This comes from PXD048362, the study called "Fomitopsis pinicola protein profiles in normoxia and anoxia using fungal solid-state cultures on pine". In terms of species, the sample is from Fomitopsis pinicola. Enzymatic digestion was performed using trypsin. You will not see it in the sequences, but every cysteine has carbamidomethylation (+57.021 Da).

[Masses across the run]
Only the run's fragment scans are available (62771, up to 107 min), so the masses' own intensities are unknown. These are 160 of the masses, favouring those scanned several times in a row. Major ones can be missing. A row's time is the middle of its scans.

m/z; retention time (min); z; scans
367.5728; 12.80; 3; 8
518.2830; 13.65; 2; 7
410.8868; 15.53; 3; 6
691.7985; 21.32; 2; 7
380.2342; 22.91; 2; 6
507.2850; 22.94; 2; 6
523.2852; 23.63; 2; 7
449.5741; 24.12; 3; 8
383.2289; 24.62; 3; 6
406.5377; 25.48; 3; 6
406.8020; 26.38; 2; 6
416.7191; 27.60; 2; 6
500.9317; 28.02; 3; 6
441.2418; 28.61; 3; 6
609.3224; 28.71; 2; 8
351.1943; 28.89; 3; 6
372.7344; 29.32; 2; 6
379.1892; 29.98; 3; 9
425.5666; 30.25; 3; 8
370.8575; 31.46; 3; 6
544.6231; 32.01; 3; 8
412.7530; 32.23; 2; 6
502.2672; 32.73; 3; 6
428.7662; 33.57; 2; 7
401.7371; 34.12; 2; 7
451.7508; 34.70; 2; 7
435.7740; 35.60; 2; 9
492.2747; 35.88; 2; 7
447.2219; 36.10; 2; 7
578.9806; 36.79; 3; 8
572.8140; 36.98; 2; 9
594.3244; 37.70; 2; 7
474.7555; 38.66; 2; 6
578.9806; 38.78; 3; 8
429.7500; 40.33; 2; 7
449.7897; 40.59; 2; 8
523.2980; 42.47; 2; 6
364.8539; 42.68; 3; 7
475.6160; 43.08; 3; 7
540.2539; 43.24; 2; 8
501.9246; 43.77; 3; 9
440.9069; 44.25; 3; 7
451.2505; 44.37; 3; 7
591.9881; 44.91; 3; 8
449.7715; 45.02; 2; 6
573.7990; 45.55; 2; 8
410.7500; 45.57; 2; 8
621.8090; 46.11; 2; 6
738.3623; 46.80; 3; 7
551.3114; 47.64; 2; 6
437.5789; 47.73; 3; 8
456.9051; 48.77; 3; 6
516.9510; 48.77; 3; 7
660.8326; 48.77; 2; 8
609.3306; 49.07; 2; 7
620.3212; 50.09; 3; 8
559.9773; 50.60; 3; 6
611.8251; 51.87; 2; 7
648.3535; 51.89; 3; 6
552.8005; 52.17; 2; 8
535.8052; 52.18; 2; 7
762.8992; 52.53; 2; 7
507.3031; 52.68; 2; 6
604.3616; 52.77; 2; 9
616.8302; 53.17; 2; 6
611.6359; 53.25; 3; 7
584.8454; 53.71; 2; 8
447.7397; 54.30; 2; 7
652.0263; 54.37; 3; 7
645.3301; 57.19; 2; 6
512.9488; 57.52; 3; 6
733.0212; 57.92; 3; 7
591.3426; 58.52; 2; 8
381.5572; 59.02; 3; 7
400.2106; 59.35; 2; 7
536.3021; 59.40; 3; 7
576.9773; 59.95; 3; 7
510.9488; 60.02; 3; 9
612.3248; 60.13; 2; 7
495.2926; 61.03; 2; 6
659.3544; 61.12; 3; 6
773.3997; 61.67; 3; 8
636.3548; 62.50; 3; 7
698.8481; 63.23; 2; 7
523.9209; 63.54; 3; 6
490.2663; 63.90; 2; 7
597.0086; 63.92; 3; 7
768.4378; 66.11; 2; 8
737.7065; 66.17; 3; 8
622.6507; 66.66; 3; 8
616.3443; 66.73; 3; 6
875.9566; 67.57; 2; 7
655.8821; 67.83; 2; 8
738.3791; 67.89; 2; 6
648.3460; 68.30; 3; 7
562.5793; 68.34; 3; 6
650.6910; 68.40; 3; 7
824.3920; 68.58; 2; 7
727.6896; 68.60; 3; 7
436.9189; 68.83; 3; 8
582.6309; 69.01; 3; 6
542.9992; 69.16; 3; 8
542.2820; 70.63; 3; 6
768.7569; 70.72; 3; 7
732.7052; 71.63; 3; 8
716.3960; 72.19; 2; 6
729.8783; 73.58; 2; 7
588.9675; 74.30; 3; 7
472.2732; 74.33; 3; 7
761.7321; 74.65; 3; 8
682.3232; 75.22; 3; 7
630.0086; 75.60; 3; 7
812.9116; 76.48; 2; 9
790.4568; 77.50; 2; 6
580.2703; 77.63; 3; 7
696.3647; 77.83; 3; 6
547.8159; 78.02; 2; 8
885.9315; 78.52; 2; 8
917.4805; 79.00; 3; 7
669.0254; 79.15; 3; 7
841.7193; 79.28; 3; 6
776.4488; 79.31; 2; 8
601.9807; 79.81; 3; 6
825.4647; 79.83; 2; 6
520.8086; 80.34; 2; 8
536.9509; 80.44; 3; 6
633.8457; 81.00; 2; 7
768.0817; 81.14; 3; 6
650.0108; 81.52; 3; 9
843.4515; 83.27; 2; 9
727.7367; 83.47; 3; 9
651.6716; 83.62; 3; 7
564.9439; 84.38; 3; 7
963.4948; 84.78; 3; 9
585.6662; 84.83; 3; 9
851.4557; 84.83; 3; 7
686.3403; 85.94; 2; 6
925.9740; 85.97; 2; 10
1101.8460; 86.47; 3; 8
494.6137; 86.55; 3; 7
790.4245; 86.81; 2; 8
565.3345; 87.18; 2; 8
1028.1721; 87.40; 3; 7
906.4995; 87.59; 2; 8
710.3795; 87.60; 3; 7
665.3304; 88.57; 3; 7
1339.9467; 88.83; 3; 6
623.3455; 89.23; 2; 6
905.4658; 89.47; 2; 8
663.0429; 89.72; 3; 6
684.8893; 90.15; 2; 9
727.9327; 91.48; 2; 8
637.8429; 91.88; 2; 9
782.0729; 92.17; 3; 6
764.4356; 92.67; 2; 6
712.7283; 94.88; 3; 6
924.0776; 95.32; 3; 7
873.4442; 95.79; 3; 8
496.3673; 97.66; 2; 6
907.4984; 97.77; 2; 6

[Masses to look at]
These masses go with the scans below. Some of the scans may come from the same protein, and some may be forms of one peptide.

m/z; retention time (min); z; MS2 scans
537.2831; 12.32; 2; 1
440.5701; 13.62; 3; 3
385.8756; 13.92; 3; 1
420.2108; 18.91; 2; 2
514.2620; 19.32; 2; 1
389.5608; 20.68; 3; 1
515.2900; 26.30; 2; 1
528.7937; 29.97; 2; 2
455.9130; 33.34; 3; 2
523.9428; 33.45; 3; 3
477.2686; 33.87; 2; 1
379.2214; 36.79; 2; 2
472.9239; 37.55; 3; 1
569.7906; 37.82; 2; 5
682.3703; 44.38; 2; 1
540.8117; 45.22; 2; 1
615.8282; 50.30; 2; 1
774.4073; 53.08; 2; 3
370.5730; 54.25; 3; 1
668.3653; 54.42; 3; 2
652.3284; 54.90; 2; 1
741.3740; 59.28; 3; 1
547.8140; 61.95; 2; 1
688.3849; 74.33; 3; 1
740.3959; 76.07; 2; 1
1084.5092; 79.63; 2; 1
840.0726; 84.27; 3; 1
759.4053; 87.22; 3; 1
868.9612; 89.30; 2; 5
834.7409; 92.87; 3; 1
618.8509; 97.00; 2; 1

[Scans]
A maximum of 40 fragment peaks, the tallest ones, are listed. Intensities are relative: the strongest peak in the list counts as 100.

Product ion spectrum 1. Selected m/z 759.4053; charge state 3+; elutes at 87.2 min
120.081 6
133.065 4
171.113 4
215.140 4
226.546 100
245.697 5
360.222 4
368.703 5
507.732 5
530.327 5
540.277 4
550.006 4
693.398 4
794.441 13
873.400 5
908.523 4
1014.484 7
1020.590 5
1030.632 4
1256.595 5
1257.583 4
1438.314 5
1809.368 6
Proposed peptide: TGDDSKIPAELEIITYGINVK (confidence 90%)
Protein: Aminopeptidase (FOMPIDRAFT_1169421, S8DMV1, Fomitopsis schrenkii)
Fragment assignments:
120.081 6 unknown
133.065 4 unknown
171.113 4 unknown
215.140 4 unknown
226.546 100 unknown
245.697 5 unknown
360.222 4 y3
368.703 5 unknown
507.732 5 b10^2
530.327 5 y5
540.277 4 unknown
550.006 4 unknown
693.398 4 y6
794.441 13 y7
873.400 5 unknown
908.523 4 unknown
1014.484 7 b10
1020.590 5 y9
1030.632 4 unknown
1256.595 5 b12
1257.583 4 unknown
1438.314 5 unknown
1809.368 6 unknown

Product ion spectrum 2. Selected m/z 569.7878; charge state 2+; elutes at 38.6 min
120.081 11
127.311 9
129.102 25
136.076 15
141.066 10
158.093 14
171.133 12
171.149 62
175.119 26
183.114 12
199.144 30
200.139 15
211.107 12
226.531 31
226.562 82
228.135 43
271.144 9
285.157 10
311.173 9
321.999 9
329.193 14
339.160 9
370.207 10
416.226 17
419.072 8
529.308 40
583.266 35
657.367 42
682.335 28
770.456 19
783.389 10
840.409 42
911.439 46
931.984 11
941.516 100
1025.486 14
Proposed peptide: LNAGTVTFCR (confidence 99%)
Protein: Aminopeptidase (FOMPIDRAFT_1169421, S8DMV1, Fomitopsis schrenkii)
Fragment assignments:
120.081 11 immonium F
127.311 9 unknown
129.102 25 unknown
136.076 15 unknown
141.066 10 unknown
158.093 14 y1-17
171.133 12 unknown
171.149 62 unknown
175.119 26 y1
183.114 12 unknown
199.144 30 unknown
200.139 15 a2
211.107 12 b2-17
226.531 31 unknown
226.562 82 unknown
228.135 43 b2
271.144 9 unknown
285.157 10 unknown
311.173 9 unknown
321.999 9 unknown
329.193 14 unknown
339.160 9 unknown
370.207 10 unknown
416.226 17 unknown
419.072 8 unknown
529.308 40 unknown
583.266 35 y4
657.367 42 unknown
682.335 28 y5
770.456 19 unknown
783.389 10 y6
840.409 42 y7
911.439 46 y8
931.984 11 unknown
941.516 100 unknown
1025.486 14 y9
Probable co-eluting peptide: VVGNIQLSPGR, 2+, precursor 570.33. Ions: b2 199.144, y3 329.193, b4 370.207, y4 416.226, y5 529.308, y6 657.367, y7 770.456, y9 941.516

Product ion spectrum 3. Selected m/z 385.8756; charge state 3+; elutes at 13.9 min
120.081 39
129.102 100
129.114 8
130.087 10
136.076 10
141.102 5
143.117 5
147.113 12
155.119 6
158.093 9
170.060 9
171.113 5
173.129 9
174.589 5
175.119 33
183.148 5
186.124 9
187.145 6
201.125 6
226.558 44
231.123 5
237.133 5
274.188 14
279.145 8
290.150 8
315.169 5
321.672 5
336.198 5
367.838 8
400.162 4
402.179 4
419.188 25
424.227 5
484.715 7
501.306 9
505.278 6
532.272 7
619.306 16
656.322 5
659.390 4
Proposed peptide: KHSALSIEDR (confidence 99%)
Protein: Aminopeptidase (FOMPIDRAFT_1169421, S8DMV1, Fomitopsis schrenkii)
Fragment assignments:
120.081 39 unknown
129.102 100 unknown
129.114 8 immonium R
130.087 10 unknown
136.076 10 unknown
141.102 5 unknown
143.117 5 unknown
147.113 12 unknown
155.119 6 unknown
158.093 9 y1-17
170.060 9 unknown
171.113 5 unknown
173.129 9 unknown
174.589 5 unknown
175.119 33 y1
183.148 5 unknown
186.124 9 unknown
187.145 6 unknown
201.125 6 unknown
226.558 44 unknown
231.123 5 unknown
237.133 5 unknown
274.188 14 unknown
279.145 8 unknown
290.150 8 y2
315.169 5 unknown
321.672 5 unknown
336.198 5 unknown
367.838 8 unknown
400.162 4 unknown
402.179 4 unknown
419.188 25 y3
424.227 5 b4
484.715 7 unknown
501.306 9 unknown
505.278 6 unknown
532.272 7 y4
619.306 16 y5
656.322 5 unknown
659.390 4 unknown

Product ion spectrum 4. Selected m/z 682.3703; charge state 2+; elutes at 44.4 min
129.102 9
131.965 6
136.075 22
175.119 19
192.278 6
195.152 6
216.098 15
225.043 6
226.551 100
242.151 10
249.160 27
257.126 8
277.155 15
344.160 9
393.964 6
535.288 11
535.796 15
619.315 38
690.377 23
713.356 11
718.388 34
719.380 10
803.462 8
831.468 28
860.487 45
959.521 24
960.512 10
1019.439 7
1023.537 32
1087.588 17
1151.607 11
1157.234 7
Proposed peptide: YLQQLVSAQASR (confidence 99%)
Protein: HLH-domain-containing protein (DAEQUDRAFT_738800, A0A165PNC7, Daedalea quercina)
Fragment assignments:
129.102 9 unknown
131.965 6 unknown
136.075 22 immonium Y
175.119 19 y1
192.278 6 unknown
195.152 6 unknown
216.098 15 unknown
225.043 6 unknown
226.551 100 unknown
242.151 10 unknown
249.160 27 a2
257.126 8 unknown
277.155 15 b2
344.160 9 unknown
393.964 6 unknown
535.288 11 y10-18^2
535.796 15 unknown
619.315 38 y6
690.377 23 unknown
713.356 11 unknown
718.388 34 y7
719.380 10 unknown
803.462 8 unknown
831.468 28 y8
860.487 45 unknown
959.521 24 y9
960.512 10 unknown
1019.439 7 unknown
1023.537 32 unknown
1087.588 17 y10
1151.607 11 unknown
1157.234 7 unknown

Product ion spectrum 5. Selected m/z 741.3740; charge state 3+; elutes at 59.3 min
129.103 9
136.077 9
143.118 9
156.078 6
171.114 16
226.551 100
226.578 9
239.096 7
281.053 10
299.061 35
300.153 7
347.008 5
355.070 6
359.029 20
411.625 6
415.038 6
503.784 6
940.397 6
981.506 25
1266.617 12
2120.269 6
Proposed peptide: VAEAAGVTWAGEVPEATAVEKH (confidence 60%)
Protein: Carboxymuconolactone decarboxylase-like domain-containing protein (FOMPIDRAFT_133050, S8G644, Fomitopsis schrenkii), if the peptide is right
Fragment assignments:
129.103 9 unknown
136.077 9 unknown
143.118 9 a2
156.078 6 y1
171.114 16 b2
226.551 100 unknown
226.578 9 unknown
239.096 7 unknown
281.053 10 unknown
299.061 35 unknown
300.153 7 b3
347.008 5 unknown
355.070 6 unknown
359.029 20 unknown
411.625 6 unknown
415.038 6 unknown
503.784 6 unknown
940.397 6 unknown
981.506 25 y9
1266.617 12 y12
2120.269 6 unknown

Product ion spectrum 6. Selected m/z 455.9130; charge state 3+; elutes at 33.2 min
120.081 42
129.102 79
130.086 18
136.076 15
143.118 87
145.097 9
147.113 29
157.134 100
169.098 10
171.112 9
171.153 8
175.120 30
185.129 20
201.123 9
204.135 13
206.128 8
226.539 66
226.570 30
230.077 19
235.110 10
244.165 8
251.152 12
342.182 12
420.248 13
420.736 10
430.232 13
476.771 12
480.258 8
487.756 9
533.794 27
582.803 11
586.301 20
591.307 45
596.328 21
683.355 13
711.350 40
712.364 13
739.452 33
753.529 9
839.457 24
Proposed peptide: AIDGGLKDANHVR (confidence 99%)
Protein: NAD-binding protein (FOMPIDRAFT_160588, S8FYR4, Fomitopsis schrenkii)
Fragment assignments:
120.081 42 unknown
129.102 79 unknown
130.086 18 unknown
136.076 15 unknown
143.118 87 unknown
145.097 9 unknown
147.113 29 unknown
157.134 100 a2
169.098 10 unknown
171.112 9 unknown
171.153 8 unknown
175.120 30 y1
185.129 20 b2
201.123 9 unknown
204.135 13 unknown
206.128 8 y3^2
226.539 66 unknown
226.570 30 unknown
230.077 19 internal-DGG
235.110 10 unknown
244.165 8 unknown
251.152 12 unknown
342.182 12 unknown
420.248 13 unknown
420.736 10 unknown
430.232 13 unknown
476.771 12 y8^2
480.258 8 unknown
487.756 9 unknown
533.794 27 y10^2
582.803 11 unknown
586.301 20 unknown
591.307 45 y11^2
596.328 21 y5
683.355 13 unknown
711.350 40 y6
712.364 13 unknown
739.452 33 unknown
753.529 9 unknown
839.457 24 y7

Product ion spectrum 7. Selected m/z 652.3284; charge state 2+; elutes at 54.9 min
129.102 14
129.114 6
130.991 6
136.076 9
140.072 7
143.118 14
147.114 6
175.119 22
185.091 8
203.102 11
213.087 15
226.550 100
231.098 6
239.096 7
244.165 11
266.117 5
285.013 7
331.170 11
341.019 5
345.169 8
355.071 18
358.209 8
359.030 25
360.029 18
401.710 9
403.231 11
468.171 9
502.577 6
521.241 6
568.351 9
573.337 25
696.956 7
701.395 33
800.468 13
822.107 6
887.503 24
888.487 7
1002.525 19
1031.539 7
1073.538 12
Proposed peptide: ETADSVQGLLDR (confidence 99%)
Protein: Carboxymuconolactone decarboxylase-like domain-containing protein (FOMPIDRAFT_133050, S8G644, Fomitopsis schrenkii)
Fragment assignments:
129.102 14 unknown
129.114 6 immonium R
130.991 6 unknown
136.076 9 unknown
140.072 7 unknown
143.118 14 unknown
147.114 6 unknown
175.119 22 y1
185.091 8 unknown
203.102 11 a2
213.087 15 b2-18
226.550 100 unknown
231.098 6 b2
239.096 7 unknown
244.165 11 unknown
266.117 5 unknown
285.013 7 unknown
331.170 11 unknown
341.019 5 unknown
345.169 8 unknown
355.071 18 unknown
358.209 8 unknown
359.030 25 unknown
360.029 18 unknown
401.710 9 unknown
403.231 11 y3
468.171 9 unknown
502.577 6 unknown
521.241 6 unknown
568.351 9 unknown
573.337 25 y5
696.956 7 unknown
701.395 33 y6
800.468 13 y7
822.107 6 unknown
887.503 24 y8
888.487 7 unknown
1002.525 19 y9
1031.539 7 unknown
1073.538 12 unknown

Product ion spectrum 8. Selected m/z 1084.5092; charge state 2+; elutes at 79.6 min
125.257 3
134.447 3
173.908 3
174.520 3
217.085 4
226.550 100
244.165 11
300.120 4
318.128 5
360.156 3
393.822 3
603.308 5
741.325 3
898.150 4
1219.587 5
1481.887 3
Proposed peptide: TDTVSLSNMSAISEEPFDPK (confidence 90%)
Protein: Aminopeptidase (FOMPIDRAFT_1169421, S8DMV1, Fomitopsis schrenkii)
Fragment assignments:
125.257 3 unknown
134.447 3 unknown
173.908 3 unknown
174.520 3 unknown
217.085 4 b2
226.550 100 unknown
244.165 11 y2
300.120 4 b3-18
318.128 5 b3
360.156 3 internal-PFD
393.822 3 unknown
603.308 5 y5
741.325 3 unknown
898.150 4 unknown
1219.587 5 y11
1481.887 3 unknown

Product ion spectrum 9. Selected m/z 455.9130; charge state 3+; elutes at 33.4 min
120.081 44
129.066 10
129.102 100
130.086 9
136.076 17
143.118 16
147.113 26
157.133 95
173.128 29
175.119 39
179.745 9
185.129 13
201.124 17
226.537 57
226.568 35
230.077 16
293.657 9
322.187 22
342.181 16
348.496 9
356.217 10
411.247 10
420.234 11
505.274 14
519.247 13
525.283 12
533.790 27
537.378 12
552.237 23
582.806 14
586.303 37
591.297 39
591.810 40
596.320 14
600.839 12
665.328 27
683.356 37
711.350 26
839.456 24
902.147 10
The same precursor as scan 6 and at about the same time. Shared peaks include that scan's b2, y1, y5, y6, y7, y10^2 and y11^2.
Proposed peptide: AIDGGLKDANHVR (confidence 99%)
Protein: NAD-binding protein (FOMPIDRAFT_160588, S8FYR4, Fomitopsis schrenkii)
Fragment assignments:
120.081 44 unknown
129.066 10 unknown
129.102 100 unknown
130.086 9 unknown
136.076 17 unknown
143.118 16 unknown
147.113 26 unknown
157.133 95 a2
173.128 29 unknown
175.119 39 y1
179.745 9 unknown
185.129 13 b2
201.124 17 unknown
226.537 57 unknown
226.568 35 unknown
230.077 16 internal-DGG
293.657 9 unknown
322.187 22 unknown
342.181 16 unknown
348.496 9 unknown
356.217 10 unknown
411.247 10 y3
420.234 11 y7^2
505.274 14 y9^2
519.247 13 unknown
525.283 12 y4
533.790 27 y10^2
537.378 12 unknown
552.237 23 unknown
582.806 14 unknown
586.303 37 unknown
591.297 39 y11^2
591.810 40 unknown
596.320 14 y5
600.839 12 unknown
665.328 27 unknown
683.356 37 unknown
711.350 26 y6
839.456 24 y7
902.147 10 unknown

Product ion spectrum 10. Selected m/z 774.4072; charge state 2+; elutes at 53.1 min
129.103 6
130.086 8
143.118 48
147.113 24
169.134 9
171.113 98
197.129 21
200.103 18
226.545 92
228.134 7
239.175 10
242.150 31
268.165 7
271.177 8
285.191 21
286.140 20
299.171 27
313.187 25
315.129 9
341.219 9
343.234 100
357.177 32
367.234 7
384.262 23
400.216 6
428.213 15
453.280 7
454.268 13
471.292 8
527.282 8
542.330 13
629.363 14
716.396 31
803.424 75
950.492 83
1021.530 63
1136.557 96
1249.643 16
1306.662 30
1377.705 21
Proposed peptide: VAAGLDAFSSSAQPVK (confidence 99%)
Protein: NAD-binding protein (FOMPIDRAFT_160588, S8FYR4, Fomitopsis schrenkii)
Fragment assignments:
129.103 6 y1-18
130.086 8 y1-17
143.118 48 a2
147.113 24 y1
169.134 9 internal-PV-28
171.113 98 b2
197.129 21 internal-PV
200.103 18 internal-AQ
226.545 92 unknown
228.134 7 unknown
239.175 10 unknown
242.150 31 b3
268.165 7 unknown
271.177 8 a4
285.191 21 unknown
286.140 20 internal-GLD
299.171 27 b4
313.187 25 internal-AAGL
315.129 9 unknown
341.219 9 unknown
343.234 100 y3
357.177 32 internal-AGLD
367.234 7 unknown
384.262 23 unknown
400.216 6 unknown
428.213 15 unknown
453.280 7 y4-18
454.268 13 y4-17
471.292 8 y4
527.282 8 b6
542.330 13 y5
629.363 14 y6
716.396 31 y7
803.424 75 y8
950.492 83 y9
1021.530 63 y10
1136.557 96 y11
1249.643 16 y12
1306.662 30 y13
1377.705 21 y14

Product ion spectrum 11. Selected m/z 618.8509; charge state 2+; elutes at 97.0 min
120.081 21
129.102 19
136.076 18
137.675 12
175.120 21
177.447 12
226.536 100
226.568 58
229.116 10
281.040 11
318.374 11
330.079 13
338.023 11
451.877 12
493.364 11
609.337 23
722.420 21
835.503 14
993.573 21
Proposed peptide: GSVSALLSSIFR (confidence 90%)
Protein: Mur ligase central domain-containing protein (FOMPIDRAFT_1051490, S8FA15, Fomitopsis schrenkii)
Fragment assignments:
120.081 21 immonium F
129.102 19 unknown
136.076 18 unknown
137.675 12 unknown
175.120 21 y1
177.447 12 unknown
226.536 100 unknown
226.568 58 unknown
229.116 10 unknown
281.040 11 unknown
318.374 11 unknown
330.079 13 unknown
338.023 11 unknown
451.877 12 unknown
493.364 11 unknown
609.337 23 y5
722.420 21 y6
835.503 14 y7
993.573 21 y9

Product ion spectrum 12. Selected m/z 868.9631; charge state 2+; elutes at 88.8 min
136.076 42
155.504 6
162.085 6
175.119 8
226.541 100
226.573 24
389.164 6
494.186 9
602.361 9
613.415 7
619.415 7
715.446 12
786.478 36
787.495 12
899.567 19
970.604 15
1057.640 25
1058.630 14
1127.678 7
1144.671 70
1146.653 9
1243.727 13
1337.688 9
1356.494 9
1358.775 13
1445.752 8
Proposed peptide: AGYSDVSSALALTNVLR (confidence 99%)
Protein: Aminopeptidase (FOMPIDRAFT_1169421, S8DMV1, Fomitopsis schrenkii)
Fragment assignments:
136.076 42 immonium Y
155.504 6 unknown
162.085 6 unknown
175.119 8 y1
226.541 100 unknown
226.573 24 unknown
389.164 6 internal-SDVS
494.186 9 b5
602.361 9 y5
613.415 7 unknown
619.415 7 unknown
715.446 12 y6
786.478 36 y7
787.495 12 unknown
899.567 19 y8
970.604 15 y9
1057.640 25 y10
1058.630 14 unknown
1127.678 7 unknown
1144.671 70 y11
1146.653 9 unknown
1243.727 13 y12
1337.688 9 unknown
1356.494 9 unknown
1358.775 13 y13
1445.752 8 unknown

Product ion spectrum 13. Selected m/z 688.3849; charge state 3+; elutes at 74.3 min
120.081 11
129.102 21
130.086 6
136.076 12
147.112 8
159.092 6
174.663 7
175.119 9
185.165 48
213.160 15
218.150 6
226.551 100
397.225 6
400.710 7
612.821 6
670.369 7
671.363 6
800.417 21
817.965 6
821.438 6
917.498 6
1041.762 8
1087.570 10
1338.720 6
Proposed peptide: VIESLIALHSSIPDELQAK (confidence 90%)
Protein: Carboxymuconolactone decarboxylase-like domain-containing protein (FOMPIDRAFT_133050, S8G644, Fomitopsis schrenkii)
Fragment assignments:
120.081 11 unknown
129.102 21 y1-18
130.086 6 y1-17
136.076 12 unknown
147.112 8 y1
159.092 6 unknown
174.663 7 unknown
175.119 9 unknown
185.165 48 a2
213.160 15 b2
218.150 6 y2
226.551 100 unknown
397.225 6 unknown
400.710 7 y7^2
612.821 6 y11^2
670.369 7 unknown
671.363 6 unknown
800.417 21 y7
817.965 6 y15^2
821.438 6 unknown
917.498 6 y17-17^2
1041.762 8 unknown
1087.570 10 y10
1338.720 6 unknown

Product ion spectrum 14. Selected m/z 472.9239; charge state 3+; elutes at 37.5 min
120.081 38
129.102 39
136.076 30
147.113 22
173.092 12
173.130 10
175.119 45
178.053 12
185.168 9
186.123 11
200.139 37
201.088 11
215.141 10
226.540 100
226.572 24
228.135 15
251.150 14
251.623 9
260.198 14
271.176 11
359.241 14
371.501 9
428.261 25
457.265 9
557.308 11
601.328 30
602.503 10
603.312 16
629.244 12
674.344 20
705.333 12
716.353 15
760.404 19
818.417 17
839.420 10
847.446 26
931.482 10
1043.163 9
Proposed peptide: unknown

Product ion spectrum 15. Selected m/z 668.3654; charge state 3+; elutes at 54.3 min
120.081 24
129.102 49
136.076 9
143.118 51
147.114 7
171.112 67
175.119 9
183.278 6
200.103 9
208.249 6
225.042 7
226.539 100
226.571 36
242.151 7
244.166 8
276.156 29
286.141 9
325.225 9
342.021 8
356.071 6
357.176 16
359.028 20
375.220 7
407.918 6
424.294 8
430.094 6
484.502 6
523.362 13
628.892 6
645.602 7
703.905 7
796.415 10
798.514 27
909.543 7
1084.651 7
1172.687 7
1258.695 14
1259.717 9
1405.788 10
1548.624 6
Relative to scan 10, the neutral mass is about 455.27 Da heavier. Shared peaks include that scan's b2 and b3. Shifted by that mass: that scan's y3 to 798.514 (y7 here), y6 to 1084.651 (y10 here), y8 to 1258.695 (y12 here), y9 to 1405.788 (y13 here).
Proposed peptide: VAAGLDAFSSSAQPVKVVKE (confidence 90%)
Protein: NAD-binding protein (FOMPIDRAFT_160588, S8FYR4, Fomitopsis schrenkii)
Fragment assignments:
120.081 24 immonium F
129.102 49 unknown
136.076 9 unknown
143.118 51 a2
147.114 7 unknown
171.112 67 b2
175.119 9 unknown
183.278 6 unknown
200.103 9 internal-AAG
208.249 6 unknown
225.042 7 unknown
226.539 100 unknown
226.571 36 unknown
242.151 7 b3
244.166 8 unknown
276.156 29 y2
286.141 9 internal-GLD
325.225 9 internal-PVK
342.021 8 unknown
356.071 6 unknown
357.176 16 internal-AGLD
359.028 20 unknown
375.220 7 y3
407.918 6 unknown
424.294 8 internal-PVKV
430.094 6 unknown
484.502 6 unknown
523.362 13 internal-PVKVV
628.892 6 unknown
645.602 7 unknown
703.905 7 unknown
796.415 10 y15^2
798.514 27 y7
909.543 7 y8-17
1084.651 7 y10
1172.687 7 unknown
1258.695 14 y12
1259.717 9 unknown
1405.788 10 y13
1548.624 6 unknown

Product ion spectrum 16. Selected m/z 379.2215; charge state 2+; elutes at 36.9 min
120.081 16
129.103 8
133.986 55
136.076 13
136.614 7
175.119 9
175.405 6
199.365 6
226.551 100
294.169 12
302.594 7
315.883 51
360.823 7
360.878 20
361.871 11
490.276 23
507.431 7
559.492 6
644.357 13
Proposed peptide: LGPPAFR (confidence 90%)
Protein: Cytochrome P450 (FOMPIDRAFT_1026044, S8DN50, Fomitopsis schrenkii)
Fragment assignments:
120.081 16 immonium F
129.103 8 unknown
133.986 55 unknown
136.076 13 unknown
136.614 7 unknown
175.119 9 y1
175.405 6 unknown
199.365 6 unknown
226.551 100 unknown
294.169 12 y5^2
302.594 7 unknown
315.883 51 unknown
360.823 7 unknown
360.878 20 unknown
361.871 11 unknown
490.276 23 y4
507.431 7 unknown
559.492 6 unknown
644.357 13 y6

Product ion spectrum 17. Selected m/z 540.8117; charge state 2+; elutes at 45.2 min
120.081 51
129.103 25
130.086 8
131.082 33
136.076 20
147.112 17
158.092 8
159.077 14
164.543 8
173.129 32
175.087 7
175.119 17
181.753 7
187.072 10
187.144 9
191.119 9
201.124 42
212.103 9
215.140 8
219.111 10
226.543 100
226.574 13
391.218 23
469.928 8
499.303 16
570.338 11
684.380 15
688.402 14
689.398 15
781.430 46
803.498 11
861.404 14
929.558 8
Proposed peptide: SIVPNAPNLR (confidence 99%)
Protein: Cytochrome P450 (FOMPIDRAFT_1026044, S8DN50, Fomitopsis schrenkii)
Fragment assignments:
120.081 51 unknown
129.103 25 unknown
130.086 8 unknown
131.082 33 unknown
136.076 20 unknown
147.112 17 unknown
158.092 8 y1-17
159.077 14 unknown
164.543 8 unknown
173.129 32 a2
175.087 7 unknown
175.119 17 y1
181.753 7 unknown
187.072 10 unknown
187.144 9 unknown
191.119 9 unknown
201.124 42 b2
212.103 9 unknown
215.140 8 unknown
219.111 10 unknown
226.543 100 unknown
226.574 13 unknown
391.218 23 y7^2
469.928 8 unknown
499.303 16 y4
570.338 11 y5
684.380 15 y6
688.402 14 unknown
689.398 15 unknown
781.430 46 y7
803.498 11 unknown
861.404 14 unknown
929.558 8 unknown

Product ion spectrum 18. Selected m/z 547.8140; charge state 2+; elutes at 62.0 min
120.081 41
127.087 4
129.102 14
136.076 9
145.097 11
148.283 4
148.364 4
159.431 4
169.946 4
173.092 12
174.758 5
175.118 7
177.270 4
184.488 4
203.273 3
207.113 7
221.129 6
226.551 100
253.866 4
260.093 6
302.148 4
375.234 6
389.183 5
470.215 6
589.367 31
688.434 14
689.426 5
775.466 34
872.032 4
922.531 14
Proposed peptide: ATFSVTLISR (confidence 98%)
Protein: Aminopeptidase (FOMPIDRAFT_1169421, S8DMV1, Fomitopsis schrenkii)
Fragment assignments:
120.081 41 immonium F
127.087 4 unknown
129.102 14 unknown
136.076 9 unknown
145.097 11 a2
148.283 4 unknown
148.364 4 unknown
159.431 4 unknown
169.946 4 unknown
173.092 12 b2
174.758 5 unknown
175.118 7 y1
177.270 4 unknown
184.488 4 unknown
203.273 3 unknown
207.113 7 unknown
221.129 6 unknown
226.551 100 unknown
253.866 4 unknown
260.093 6 unknown
302.148 4 b3-18
375.234 6 y3
389.183 5 b4-18
470.215 6 unknown
589.367 31 y5
688.434 14 y6
689.426 5 unknown
775.466 34 y7
872.032 4 unknown
922.531 14 y8

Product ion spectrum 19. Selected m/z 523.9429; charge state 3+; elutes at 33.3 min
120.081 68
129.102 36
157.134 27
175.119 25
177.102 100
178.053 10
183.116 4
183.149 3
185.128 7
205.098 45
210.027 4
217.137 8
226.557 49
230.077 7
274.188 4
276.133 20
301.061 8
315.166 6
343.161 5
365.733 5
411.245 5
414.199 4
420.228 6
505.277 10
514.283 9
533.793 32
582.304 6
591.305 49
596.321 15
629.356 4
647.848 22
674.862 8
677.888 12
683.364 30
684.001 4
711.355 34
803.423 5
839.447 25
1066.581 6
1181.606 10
Compared with scan 6, the neutral mass is about 204.09 Da heavier. The peaks in common include scan 6's y1, y5, y6, y7, y10^2 and y11^2.
Proposed peptide: GFAIDGGLKDANHVR (confidence 99%)
Protein: NAD-binding protein (FOMPIDRAFT_160588, S8FYR4, Fomitopsis schrenkii)
Fragment assignments:
120.081 68 immonium F
129.102 36 unknown
157.134 27 internal-AI-28
175.119 25 y1
177.102 100 a2
178.053 10 unknown
183.116 4 unknown
183.149 3 unknown
185.128 7 internal-AI
205.098 45 b2
210.027 4 unknown
217.137 8 unknown
226.557 49 unknown
230.077 7 internal-DGG
274.188 4 y2
276.133 20 b3
301.061 8 unknown
315.166 6 internal-KDA
343.161 5 internal-IDGG
365.733 5 unknown
411.245 5 y3
414.199 4 unknown
420.228 6 y7^2
505.277 10 y9^2
514.283 9 unknown
533.793 32 y10^2
582.304 6 y11-18^2
591.305 49 y11^2
596.321 15 y5
629.356 4 unknown
647.848 22 y12^2
674.862 8 unknown
677.888 12 unknown
683.364 30 y13^2
684.001 4 unknown
711.355 34 y6
803.423 5 unknown
839.447 25 y7
1066.581 6 y10
1181.606 10 y11

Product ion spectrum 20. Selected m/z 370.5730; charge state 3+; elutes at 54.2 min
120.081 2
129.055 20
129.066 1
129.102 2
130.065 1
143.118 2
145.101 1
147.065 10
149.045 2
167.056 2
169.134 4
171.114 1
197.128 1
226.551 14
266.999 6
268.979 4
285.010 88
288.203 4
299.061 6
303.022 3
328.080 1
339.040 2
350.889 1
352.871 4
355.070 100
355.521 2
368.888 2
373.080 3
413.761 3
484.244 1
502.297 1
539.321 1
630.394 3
Proposed peptide: LGIPVKVDLR (confidence 90%)
Protein: Glucose-methanol-choline oxidoreductase N-terminal domain-containing protein (FOMPIDRAFT_62470, S8EXU0, Fomitopsis schrenkii)
Fragment assignments:
120.081 2 unknown
129.055 20 unknown
129.066 1 unknown
129.102 2 unknown
130.065 1 unknown
143.118 2 a2
145.101 1 unknown
147.065 10 unknown
149.045 2 unknown
167.056 2 unknown
169.134 4 unknown
171.114 1 b2
197.128 1 unknown
226.551 14 unknown
266.999 6 unknown
268.979 4 unknown
285.010 88 unknown
288.203 4 y2
299.061 6 unknown
303.022 3 unknown
328.080 1 unknown
339.040 2 unknown
350.889 1 unknown
352.871 4 unknown
355.070 100 unknown
355.521 2 unknown
368.888 2 unknown
373.080 3 unknown
413.761 3 y7^2
484.244 1 unknown
502.297 1 y4
539.321 1 unknown
630.394 3 y5

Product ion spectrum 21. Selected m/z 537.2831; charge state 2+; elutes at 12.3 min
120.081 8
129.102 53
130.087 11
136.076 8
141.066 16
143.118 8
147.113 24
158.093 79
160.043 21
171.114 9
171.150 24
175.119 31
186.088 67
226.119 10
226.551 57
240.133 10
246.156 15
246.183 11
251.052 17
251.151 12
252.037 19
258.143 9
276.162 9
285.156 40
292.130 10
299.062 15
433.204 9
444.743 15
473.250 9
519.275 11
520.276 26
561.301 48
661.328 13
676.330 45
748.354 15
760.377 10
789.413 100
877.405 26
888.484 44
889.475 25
Proposed peptide: NAVLDEREK (confidence 99%)
Protein: Aminopeptidase (FOMPIDRAFT_1169421, S8DMV1, Fomitopsis schrenkii)
Fragment assignments:
120.081 8 unknown
129.102 53 y1-18
130.087 11 y1-17
136.076 8 unknown
141.066 16 unknown
143.118 8 internal-AV-28
147.113 24 y1
158.093 79 a2
160.043 21 unknown
171.114 9 internal-AV
171.150 24 unknown
175.119 31 unknown
186.088 67 b2
226.119 10 unknown
226.551 57 unknown
240.133 10 unknown
246.156 15 unknown
246.183 11 unknown
251.052 17 unknown
251.151 12 unknown
252.037 19 unknown
258.143 9 y2-18
276.162 9 unknown
285.156 40 b3
292.130 10 unknown
299.062 15 unknown
433.204 9 unknown
444.743 15 y7^2
473.250 9 unknown
519.275 11 unknown
520.276 26 unknown
561.301 48 y4
661.328 13 unknown
676.330 45 y5
748.354 15 unknown
760.377 10 unknown
789.413 100 y6
877.405 26 unknown
888.484 44 y7
889.475 25 unknown

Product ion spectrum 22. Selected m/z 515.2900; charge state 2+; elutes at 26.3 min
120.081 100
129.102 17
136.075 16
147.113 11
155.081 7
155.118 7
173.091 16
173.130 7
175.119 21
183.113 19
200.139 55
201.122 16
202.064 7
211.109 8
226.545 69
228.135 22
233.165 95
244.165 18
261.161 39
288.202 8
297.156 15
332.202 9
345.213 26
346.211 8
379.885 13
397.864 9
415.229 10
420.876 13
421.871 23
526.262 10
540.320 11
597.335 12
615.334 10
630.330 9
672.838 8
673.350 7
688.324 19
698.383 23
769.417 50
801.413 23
Proposed peptide: FLATGPAQPK (confidence 99%)
Protein: Aminopeptidase (FOMPIDRAFT_1169421, S8DMV1, Fomitopsis schrenkii)
Fragment assignments:
120.081 100 immonium F
129.102 17 y1-18
136.075 16 unknown
147.113 11 y1
155.081 7 internal-GP
155.118 7 unknown
173.091 16 internal-AT
173.130 7 unknown
175.119 21 unknown
183.113 19 unknown
200.139 55 unknown
201.122 16 unknown
202.064 7 unknown
211.109 8 unknown
226.545 69 unknown
228.135 22 unknown
233.165 95 a2
244.165 18 y2
261.161 39 b2
288.202 8 unknown
297.156 15 internal-PAQ
332.202 9 b3
345.213 26 unknown
346.211 8 unknown
379.885 13 unknown
397.864 9 unknown
415.229 10 b4-18
420.876 13 unknown
421.871 23 unknown
526.262 10 unknown
540.320 11 y5
597.335 12 y6
615.334 10 unknown
630.330 9 unknown
672.838 8 unknown
673.350 7 unknown
688.324 19 unknown
698.383 23 y7
769.417 50 y8
801.413 23 unknown

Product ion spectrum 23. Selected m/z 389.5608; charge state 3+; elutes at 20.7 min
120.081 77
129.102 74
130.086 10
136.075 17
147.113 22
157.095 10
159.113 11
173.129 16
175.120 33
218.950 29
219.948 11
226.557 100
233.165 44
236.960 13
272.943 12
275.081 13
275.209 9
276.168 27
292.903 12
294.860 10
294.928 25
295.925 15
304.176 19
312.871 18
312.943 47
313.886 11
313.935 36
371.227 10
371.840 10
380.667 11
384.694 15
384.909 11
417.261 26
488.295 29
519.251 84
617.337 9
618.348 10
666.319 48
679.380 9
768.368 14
Proposed peptide: RFLAEQFKK (confidence 99%)
Protein: Aminopeptidase (FOMPIDRAFT_1169421, S8DMV1, Fomitopsis schrenkii)
Fragment assignments:
120.081 77 immonium F
129.102 74 y1-18
130.086 10 y1-17
136.075 17 unknown
147.113 22 y1
157.095 10 unknown
159.113 11 unknown
173.129 16 unknown
175.120 33 unknown
218.950 29 unknown
219.948 11 unknown
226.557 100 unknown
233.165 44 unknown
236.960 13 unknown
272.943 12 unknown
275.081 13 unknown
275.209 9 y2
276.168 27 unknown
292.903 12 unknown
294.860 10 unknown
294.928 25 unknown
295.925 15 unknown
304.176 19 b2
312.871 18 unknown
312.943 47 unknown
313.886 11 unknown
313.935 36 unknown
371.227 10 unknown
371.840 10 unknown
380.667 11 unknown
384.694 15 unknown
384.909 11 unknown
417.261 26 b3
488.295 29 b4
519.251 84 unknown
617.337 9 b5
618.348 10 unknown
666.319 48 unknown
679.380 9 y5
768.368 14 unknown

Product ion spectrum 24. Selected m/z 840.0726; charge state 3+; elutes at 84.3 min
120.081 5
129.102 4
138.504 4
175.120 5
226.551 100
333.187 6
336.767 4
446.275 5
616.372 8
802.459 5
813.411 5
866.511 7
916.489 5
Proposed peptide: LDTLVAHDFDAGAM(+15.99)ENWGLITGR (confidence 90%)
Protein: Aminopeptidase (FOMPIDRAFT_1169421, S8DMV1, Fomitopsis schrenkii)
Fragment assignments:
120.081 5 immonium F
129.102 4 unknown
138.504 4 unknown
175.120 5 y1
226.551 100 unknown
333.187 6 y3
336.767 4 unknown
446.275 5 y4
616.372 8 y6
802.459 5 y7
813.411 5 unknown
866.511 7 unknown
916.489 5 y8

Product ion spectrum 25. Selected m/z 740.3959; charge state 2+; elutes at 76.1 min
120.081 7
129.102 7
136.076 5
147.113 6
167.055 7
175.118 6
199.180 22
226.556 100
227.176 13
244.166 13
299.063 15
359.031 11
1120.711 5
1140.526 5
Proposed peptide: ILLGGTFGGTFGDPK (confidence 90%)
Protein: Glucose-methanol-choline oxidoreductase N-terminal domain-containing protein (FOMPIDRAFT_62470, S8EXU0, Fomitopsis schrenkii)
Fragment assignments:
120.081 7 immonium F
129.102 7 y1-18
136.076 5 unknown
147.113 6 y1
167.055 7 unknown
175.118 6 unknown
199.180 22 a2
226.556 100 unknown
227.176 13 b2
244.166 13 y2
299.063 15 unknown
359.031 11 unknown
1120.711 5 unknown
1140.526 5 y12

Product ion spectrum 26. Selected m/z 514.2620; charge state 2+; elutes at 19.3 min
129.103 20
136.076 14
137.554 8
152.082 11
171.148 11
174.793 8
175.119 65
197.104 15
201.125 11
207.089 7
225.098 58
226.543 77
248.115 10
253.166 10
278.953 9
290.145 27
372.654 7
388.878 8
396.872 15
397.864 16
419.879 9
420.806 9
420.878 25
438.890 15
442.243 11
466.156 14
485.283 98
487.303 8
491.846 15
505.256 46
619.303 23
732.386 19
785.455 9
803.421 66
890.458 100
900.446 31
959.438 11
Against scan 3, this peptide measures about 128.10 Da lighter. Shared peaks include scan 3's y1, y2 and y5.
Proposed peptide: HSALSIEDR (confidence 99%)
Protein: Aminopeptidase (FOMPIDRAFT_1169421, S8DMV1, Fomitopsis schrenkii)
Fragment assignments:
129.103 20 unknown
136.076 14 unknown
137.554 8 unknown
152.082 11 unknown
171.148 11 unknown
174.793 8 unknown
175.119 65 y1
197.104 15 a2
201.125 11 internal-LS
207.089 7 b2-18
225.098 58 b2
226.543 77 unknown
248.115 10 unknown
253.166 10 unknown
278.953 9 unknown
290.145 27 y2
372.654 7 unknown
388.878 8 unknown
396.872 15 unknown
397.864 16 unknown
419.879 9 unknown
420.806 9 unknown
420.878 25 unknown
438.890 15 unknown
442.243 11 unknown
466.156 14 unknown
485.283 98 unknown
487.303 8 unknown
491.846 15 unknown
505.256 46 p-18^2
619.303 23 y5
732.386 19 y6
785.455 9 unknown
803.421 66 y7
890.458 100 y8
900.446 31 unknown
959.438 11 unknown

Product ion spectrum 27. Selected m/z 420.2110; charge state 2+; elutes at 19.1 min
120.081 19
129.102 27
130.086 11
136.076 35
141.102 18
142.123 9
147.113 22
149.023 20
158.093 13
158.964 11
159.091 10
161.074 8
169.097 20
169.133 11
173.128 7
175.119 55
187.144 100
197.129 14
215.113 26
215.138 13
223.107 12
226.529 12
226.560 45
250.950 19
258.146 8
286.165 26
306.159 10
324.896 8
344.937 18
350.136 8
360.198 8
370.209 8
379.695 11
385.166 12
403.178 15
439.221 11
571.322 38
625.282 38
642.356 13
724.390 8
Proposed peptide: unidentified

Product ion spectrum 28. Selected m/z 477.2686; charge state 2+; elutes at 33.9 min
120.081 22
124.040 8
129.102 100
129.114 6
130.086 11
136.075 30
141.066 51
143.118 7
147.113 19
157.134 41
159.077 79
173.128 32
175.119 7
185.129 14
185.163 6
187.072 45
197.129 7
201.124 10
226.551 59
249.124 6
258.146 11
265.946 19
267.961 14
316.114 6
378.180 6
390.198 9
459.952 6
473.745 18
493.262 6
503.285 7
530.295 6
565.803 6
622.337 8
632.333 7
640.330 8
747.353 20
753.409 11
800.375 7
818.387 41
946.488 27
Proposed peptide: TVLFTTSGK (confidence 80%)
Protein: WD40 repeat-like protein (DAEQUDRAFT_724003, A0A165S3N7, Daedalea quercina), if the peptide is right
Fragment assignments:
120.081 22 immonium F
124.040 8 unknown
129.102 100 y1-18
129.114 6 unknown
130.086 11 y1-17
136.075 30 unknown
141.066 51 unknown
143.118 7 unknown
147.113 19 y1
157.134 41 unknown
159.077 79 unknown
173.128 32 a2
175.119 7 unknown
185.129 14 unknown
185.163 6 unknown
187.072 45 unknown
197.129 7 unknown
201.124 10 b2
226.551 59 unknown
249.124 6 unknown
258.146 11 unknown
265.946 19 unknown
267.961 14 unknown
316.114 6 unknown
378.180 6 unknown
390.198 9 unknown
459.952 6 unknown
473.745 18 unknown
493.262 6 y5
503.285 7 unknown
530.295 6 unknown
565.803 6 unknown
622.337 8 unknown
632.333 7 unknown
640.330 8 y6
747.353 20 unknown
753.409 11 y7
800.375 7 unknown
818.387 41 unknown
946.488 27 unknown
Probable co-eluting peptide: GELAIKADELNEK, 3+, precursor 477.26. Ions: b2 187.072, y3 390.198, y4 503.285, y6 747.353, y7 818.387, y8 946.488

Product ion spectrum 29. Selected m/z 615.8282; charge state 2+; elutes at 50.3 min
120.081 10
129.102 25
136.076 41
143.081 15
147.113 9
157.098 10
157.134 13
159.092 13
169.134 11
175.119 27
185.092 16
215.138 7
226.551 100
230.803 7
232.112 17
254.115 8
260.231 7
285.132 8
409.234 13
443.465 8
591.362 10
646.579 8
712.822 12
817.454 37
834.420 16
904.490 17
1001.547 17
Proposed peptide: AASPSPEFIVGR (confidence 99%)
Protein: Mur ligase central domain-containing protein (FOMPIDRAFT_1051490, S8FA15, Fomitopsis schrenkii)
Fragment assignments:
120.081 10 immonium F
129.102 25 unknown
136.076 41 unknown
143.081 15 b2
147.113 9 unknown
157.098 10 unknown
157.134 13 unknown
159.092 13 unknown
169.134 11 unknown
175.119 27 y1
185.092 16 unknown
215.138 7 unknown
226.551 100 unknown
230.803 7 unknown
232.112 17 unknown
254.115 8 unknown
260.231 7 unknown
285.132 8 unknown
409.234 13 y7^2
443.465 8 unknown
591.362 10 y5
646.579 8 unknown
712.822 12 unknown
817.454 37 y7
834.420 16 unknown
904.490 17 y8
1001.547 17 y9

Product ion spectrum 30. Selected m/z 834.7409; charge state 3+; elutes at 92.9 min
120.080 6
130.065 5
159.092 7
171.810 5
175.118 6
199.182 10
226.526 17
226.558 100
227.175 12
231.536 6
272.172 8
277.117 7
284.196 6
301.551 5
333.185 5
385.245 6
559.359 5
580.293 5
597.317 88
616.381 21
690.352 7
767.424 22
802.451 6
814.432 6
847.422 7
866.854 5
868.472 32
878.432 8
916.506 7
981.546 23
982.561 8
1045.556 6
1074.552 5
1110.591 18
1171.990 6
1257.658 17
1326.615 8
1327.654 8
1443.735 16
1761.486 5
Relative to scan 24, the neutral mass is about 16.00 Da lighter. Shared peaks include scan 24's y1, y3, y6, y7 and y8.
Proposed peptide: LDTLVAHDFDAGAMENWGLITGR (confidence 90%)
Protein: Aminopeptidase (FOMPIDRAFT_1169421, S8DMV1, Fomitopsis schrenkii)
Fragment assignments:
120.080 6 immonium F
130.065 5 unknown
159.092 7 immonium W
171.810 5 unknown
175.118 6 y1
199.182 10 unknown
226.526 17 unknown
226.558 100 unknown
227.175 12 unknown
231.536 6 unknown
272.172 8 unknown
277.117 7 unknown
284.196 6 unknown
301.551 5 unknown
333.185 5 y3
385.245 6 unknown
559.359 5 y5
580.293 5 y10-17^2
597.317 88 unknown
616.381 21 y6
690.352 7 unknown
767.424 22 unknown
802.451 6 y7
814.432 6 unknown
847.422 7 b8-18
866.854 5 unknown
868.472 32 unknown
878.432 8 unknown
916.506 7 y8
981.546 23 unknown
982.561 8 unknown
1045.556 6 y9
1074.552 5 unknown
1110.591 18 unknown
1171.990 6 unknown
1257.658 17 unknown
1326.615 8 b13
1327.654 8 unknown
1443.735 16 unknown
1761.486 5 unknown
Probable co-eluting peptide: LLGEFELTGIPPMPR, 2+, precursor 835.45. Ions: b2 227.175, y2 272.172, b3 284.196, y5 597.317, y7 767.424, y8 868.472, y10 1110.591, y11 1257.658, y13 1443.735

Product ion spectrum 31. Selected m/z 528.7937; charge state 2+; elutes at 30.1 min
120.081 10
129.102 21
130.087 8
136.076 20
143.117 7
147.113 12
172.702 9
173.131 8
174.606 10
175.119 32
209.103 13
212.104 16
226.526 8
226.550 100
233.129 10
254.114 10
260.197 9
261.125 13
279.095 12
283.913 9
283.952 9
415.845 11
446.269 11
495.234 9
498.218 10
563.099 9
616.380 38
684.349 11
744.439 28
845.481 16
Proposed peptide: NPTQGISALR (confidence 99%)
Protein: Aminopeptidase (FOMPIDRAFT_1169421, S8DMV1, Fomitopsis schrenkii)
Fragment assignments:
120.081 10 unknown
129.102 21 unknown
130.087 8 unknown
136.076 20 unknown
143.117 7 unknown
147.113 12 unknown
172.702 9 unknown
173.131 8 unknown
174.606 10 unknown
175.119 32 y1
209.103 13 unknown
212.104 16 b2
226.526 8 unknown
226.550 100 unknown
233.129 10 unknown
254.114 10 unknown
260.197 9 unknown
261.125 13 unknown
279.095 12 unknown
283.913 9 unknown
283.952 9 unknown
415.845 11 unknown
446.269 11 y4
495.234 9 unknown
498.218 10 unknown
563.099 9 unknown
616.380 38 y6
684.349 11 unknown
744.439 28 y7
845.481 16 y8

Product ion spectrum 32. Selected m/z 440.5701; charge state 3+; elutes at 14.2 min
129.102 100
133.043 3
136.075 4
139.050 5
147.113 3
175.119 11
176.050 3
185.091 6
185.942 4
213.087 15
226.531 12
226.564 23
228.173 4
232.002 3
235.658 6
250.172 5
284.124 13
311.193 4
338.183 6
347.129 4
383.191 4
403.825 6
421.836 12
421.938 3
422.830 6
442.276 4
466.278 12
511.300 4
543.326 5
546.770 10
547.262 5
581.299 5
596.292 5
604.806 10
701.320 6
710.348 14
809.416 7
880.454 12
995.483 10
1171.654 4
Proposed peptide: VKPDAVEDYRK (confidence 99%)
Protein: NIPSNAP domain-containing protein (FOMPIDRAFT_1022459, S8EGZ4, Fomitopsis schrenkii)
Fragment assignments:
129.102 100 y1-18
133.043 3 unknown
136.075 4 immonium Y
139.050 5 unknown
147.113 3 y1
175.119 11 unknown
176.050 3 unknown
185.091 6 unknown
185.942 4 unknown
213.087 15 unknown
226.531 12 unknown
226.564 23 unknown
228.173 4 b2
232.002 3 unknown
235.658 6 unknown
250.172 5 unknown
284.124 13 internal-PDA
311.193 4 unknown
338.183 6 unknown
347.129 4 unknown
383.191 4 internal-PDAV
403.825 6 unknown
421.836 12 unknown
421.938 3 unknown
422.830 6 unknown
442.276 4 unknown
466.278 12 y3
511.300 4 unknown
543.326 5 unknown
546.770 10 y9^2
547.262 5 unknown
581.299 5 unknown
596.292 5 unknown
604.806 10 unknown
701.320 6 unknown
710.348 14 y5
809.416 7 y6
880.454 12 y7
995.483 10 y8
1171.654 4 unknown

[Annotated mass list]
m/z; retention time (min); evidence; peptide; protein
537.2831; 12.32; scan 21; NAVLDEREK; Aminopeptidase (S8DMV1)
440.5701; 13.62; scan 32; VKPDAVEDYRK; NIPSNAP domain-containing protein (S8EGZ4)
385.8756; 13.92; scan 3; KHSALSIEDR; Aminopeptidase (S8DMV1)
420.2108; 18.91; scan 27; not assigned; -
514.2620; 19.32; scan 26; HSALSIEDR; Aminopeptidase (S8DMV1)
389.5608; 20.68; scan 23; RFLAEQFKK; Aminopeptidase (S8DMV1)
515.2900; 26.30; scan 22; FLATGPAQPK; Aminopeptidase (S8DMV1)
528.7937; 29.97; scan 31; NPTQGISALR; Aminopeptidase (S8DMV1)
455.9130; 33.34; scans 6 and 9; AIDGGLKDANHVR; NAD-binding protein (S8FYR4)
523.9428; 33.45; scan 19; GFAIDGGLKDANHVR; NAD-binding protein (S8FYR4)
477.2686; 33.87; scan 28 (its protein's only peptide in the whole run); TVLFTTSGK (uncertain); WD40 repeat-like protein (A0A165S3N7), if the peptide is right (rests on one peptide)
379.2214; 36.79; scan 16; LGPPAFR; Cytochrome P450 (S8DN50)
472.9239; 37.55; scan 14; not assigned; -
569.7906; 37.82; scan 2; LNAGTVTFCR; Aminopeptidase (S8DMV1)
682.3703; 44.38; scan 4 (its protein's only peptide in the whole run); YLQQLVSAQASR; HLH-domain-containing protein (A0A165PNC7) (rests on one peptide)
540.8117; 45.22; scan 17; SIVPNAPNLR; Cytochrome P450 (S8DN50)
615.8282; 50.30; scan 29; AASPSPEFIVGR; Mur ligase central domain-containing protein (S8FA15)
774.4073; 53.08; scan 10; VAAGLDAFSSSAQPVK; NAD-binding protein (S8FYR4)
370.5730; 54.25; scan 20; LGIPVKVDLR; Glucose-methanol-choline oxidoreductase N-terminal domain-containing protein (S8EXU0)
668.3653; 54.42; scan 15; VAAGLDAFSSSAQPVKVVKE; NAD-binding protein (S8FYR4)
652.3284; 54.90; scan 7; ETADSVQGLLDR; Carboxymuconolactone decarboxylase-like domain-containing protein (S8G644)
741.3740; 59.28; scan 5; VAEAAGVTWAGEVPEATAVEKH (uncertain); Carboxymuconolactone decarboxylase-like domain-containing protein (S8G644), if the peptide is right
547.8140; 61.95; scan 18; ATFSVTLISR; Aminopeptidase (S8DMV1)
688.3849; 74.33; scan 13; VIESLIALHSSIPDELQAK; Carboxymuconolactone decarboxylase-like domain-containing protein (S8G644)
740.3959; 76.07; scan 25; ILLGGTFGGTFGDPK; Glucose-methanol-choline oxidoreductase N-terminal domain-containing protein (S8EXU0)
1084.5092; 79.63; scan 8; TDTVSLSNMSAISEEPFDPK; Aminopeptidase (S8DMV1)
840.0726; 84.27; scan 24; LDTLVAHDFDAGAM(+15.99)ENWGLITGR; Aminopeptidase (S8DMV1)
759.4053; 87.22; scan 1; TGDDSKIPAELEIITYGINVK; Aminopeptidase (S8DMV1)
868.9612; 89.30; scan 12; AGYSDVSSALALTNVLR; Aminopeptidase (S8DMV1)
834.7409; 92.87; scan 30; LDTLVAHDFDAGAMENWGLITGR; Aminopeptidase (S8DMV1)
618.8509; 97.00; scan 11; GSVSALLSSIFR; Mur ligase central domain-containing protein (S8FA15)

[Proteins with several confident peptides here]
- Scans 1, 2, 3, 8, 12, 18, 21, 22, 23, 24, 26, 30 and 31: 12 peptides of Aminopeptidase (FOMPIDRAFT_1169421, S8DMV1, Fomitopsis schrenkii). These scans cover residues 156-185, 284-306, 502-511, 537-545, 557-566, 584-593, 606-622, 714-734, 753-762 and 804-812 of its 897 residues.
- Scans 6, 9, 10, 15 and 19: 4 peptides of NAD-binding protein (FOMPIDRAFT_160588, S8FYR4, Fomitopsis schrenkii). These scans cover residues 270-284 and 336-355 of its 355 residues.
- Scans 7 and 13: 2 peptides of Carboxymuconolactone decarboxylase-like domain-containing protein (FOMPIDRAFT_133050, S8G644, Fomitopsis schrenkii). These scans cover residues 104-122 and 149-160 of its 254 residues. Scan 5 may belong here too.
- Scans 11 and 29: 2 peptides of Mur ligase central domain-containing protein (FOMPIDRAFT_1051490, S8FA15, Fomitopsis schrenkii). These scans cover residues 34-57 of its 472 residues.
- Scans 16 and 17: 2 peptides of Cytochrome P450 (FOMPIDRAFT_1026044, S8DN50, Fomitopsis schrenkii). These scans cover residues 214-223 and 235-241 of its 548 residues.
- Scans 20 and 25: 2 peptides of Glucose-methanol-choline oxidoreductase N-terminal domain-containing protein (FOMPIDRAFT_62470, S8EXU0, Fomitopsis schrenkii). These scans cover residues 56-70 and 309-318 of its 597 residues.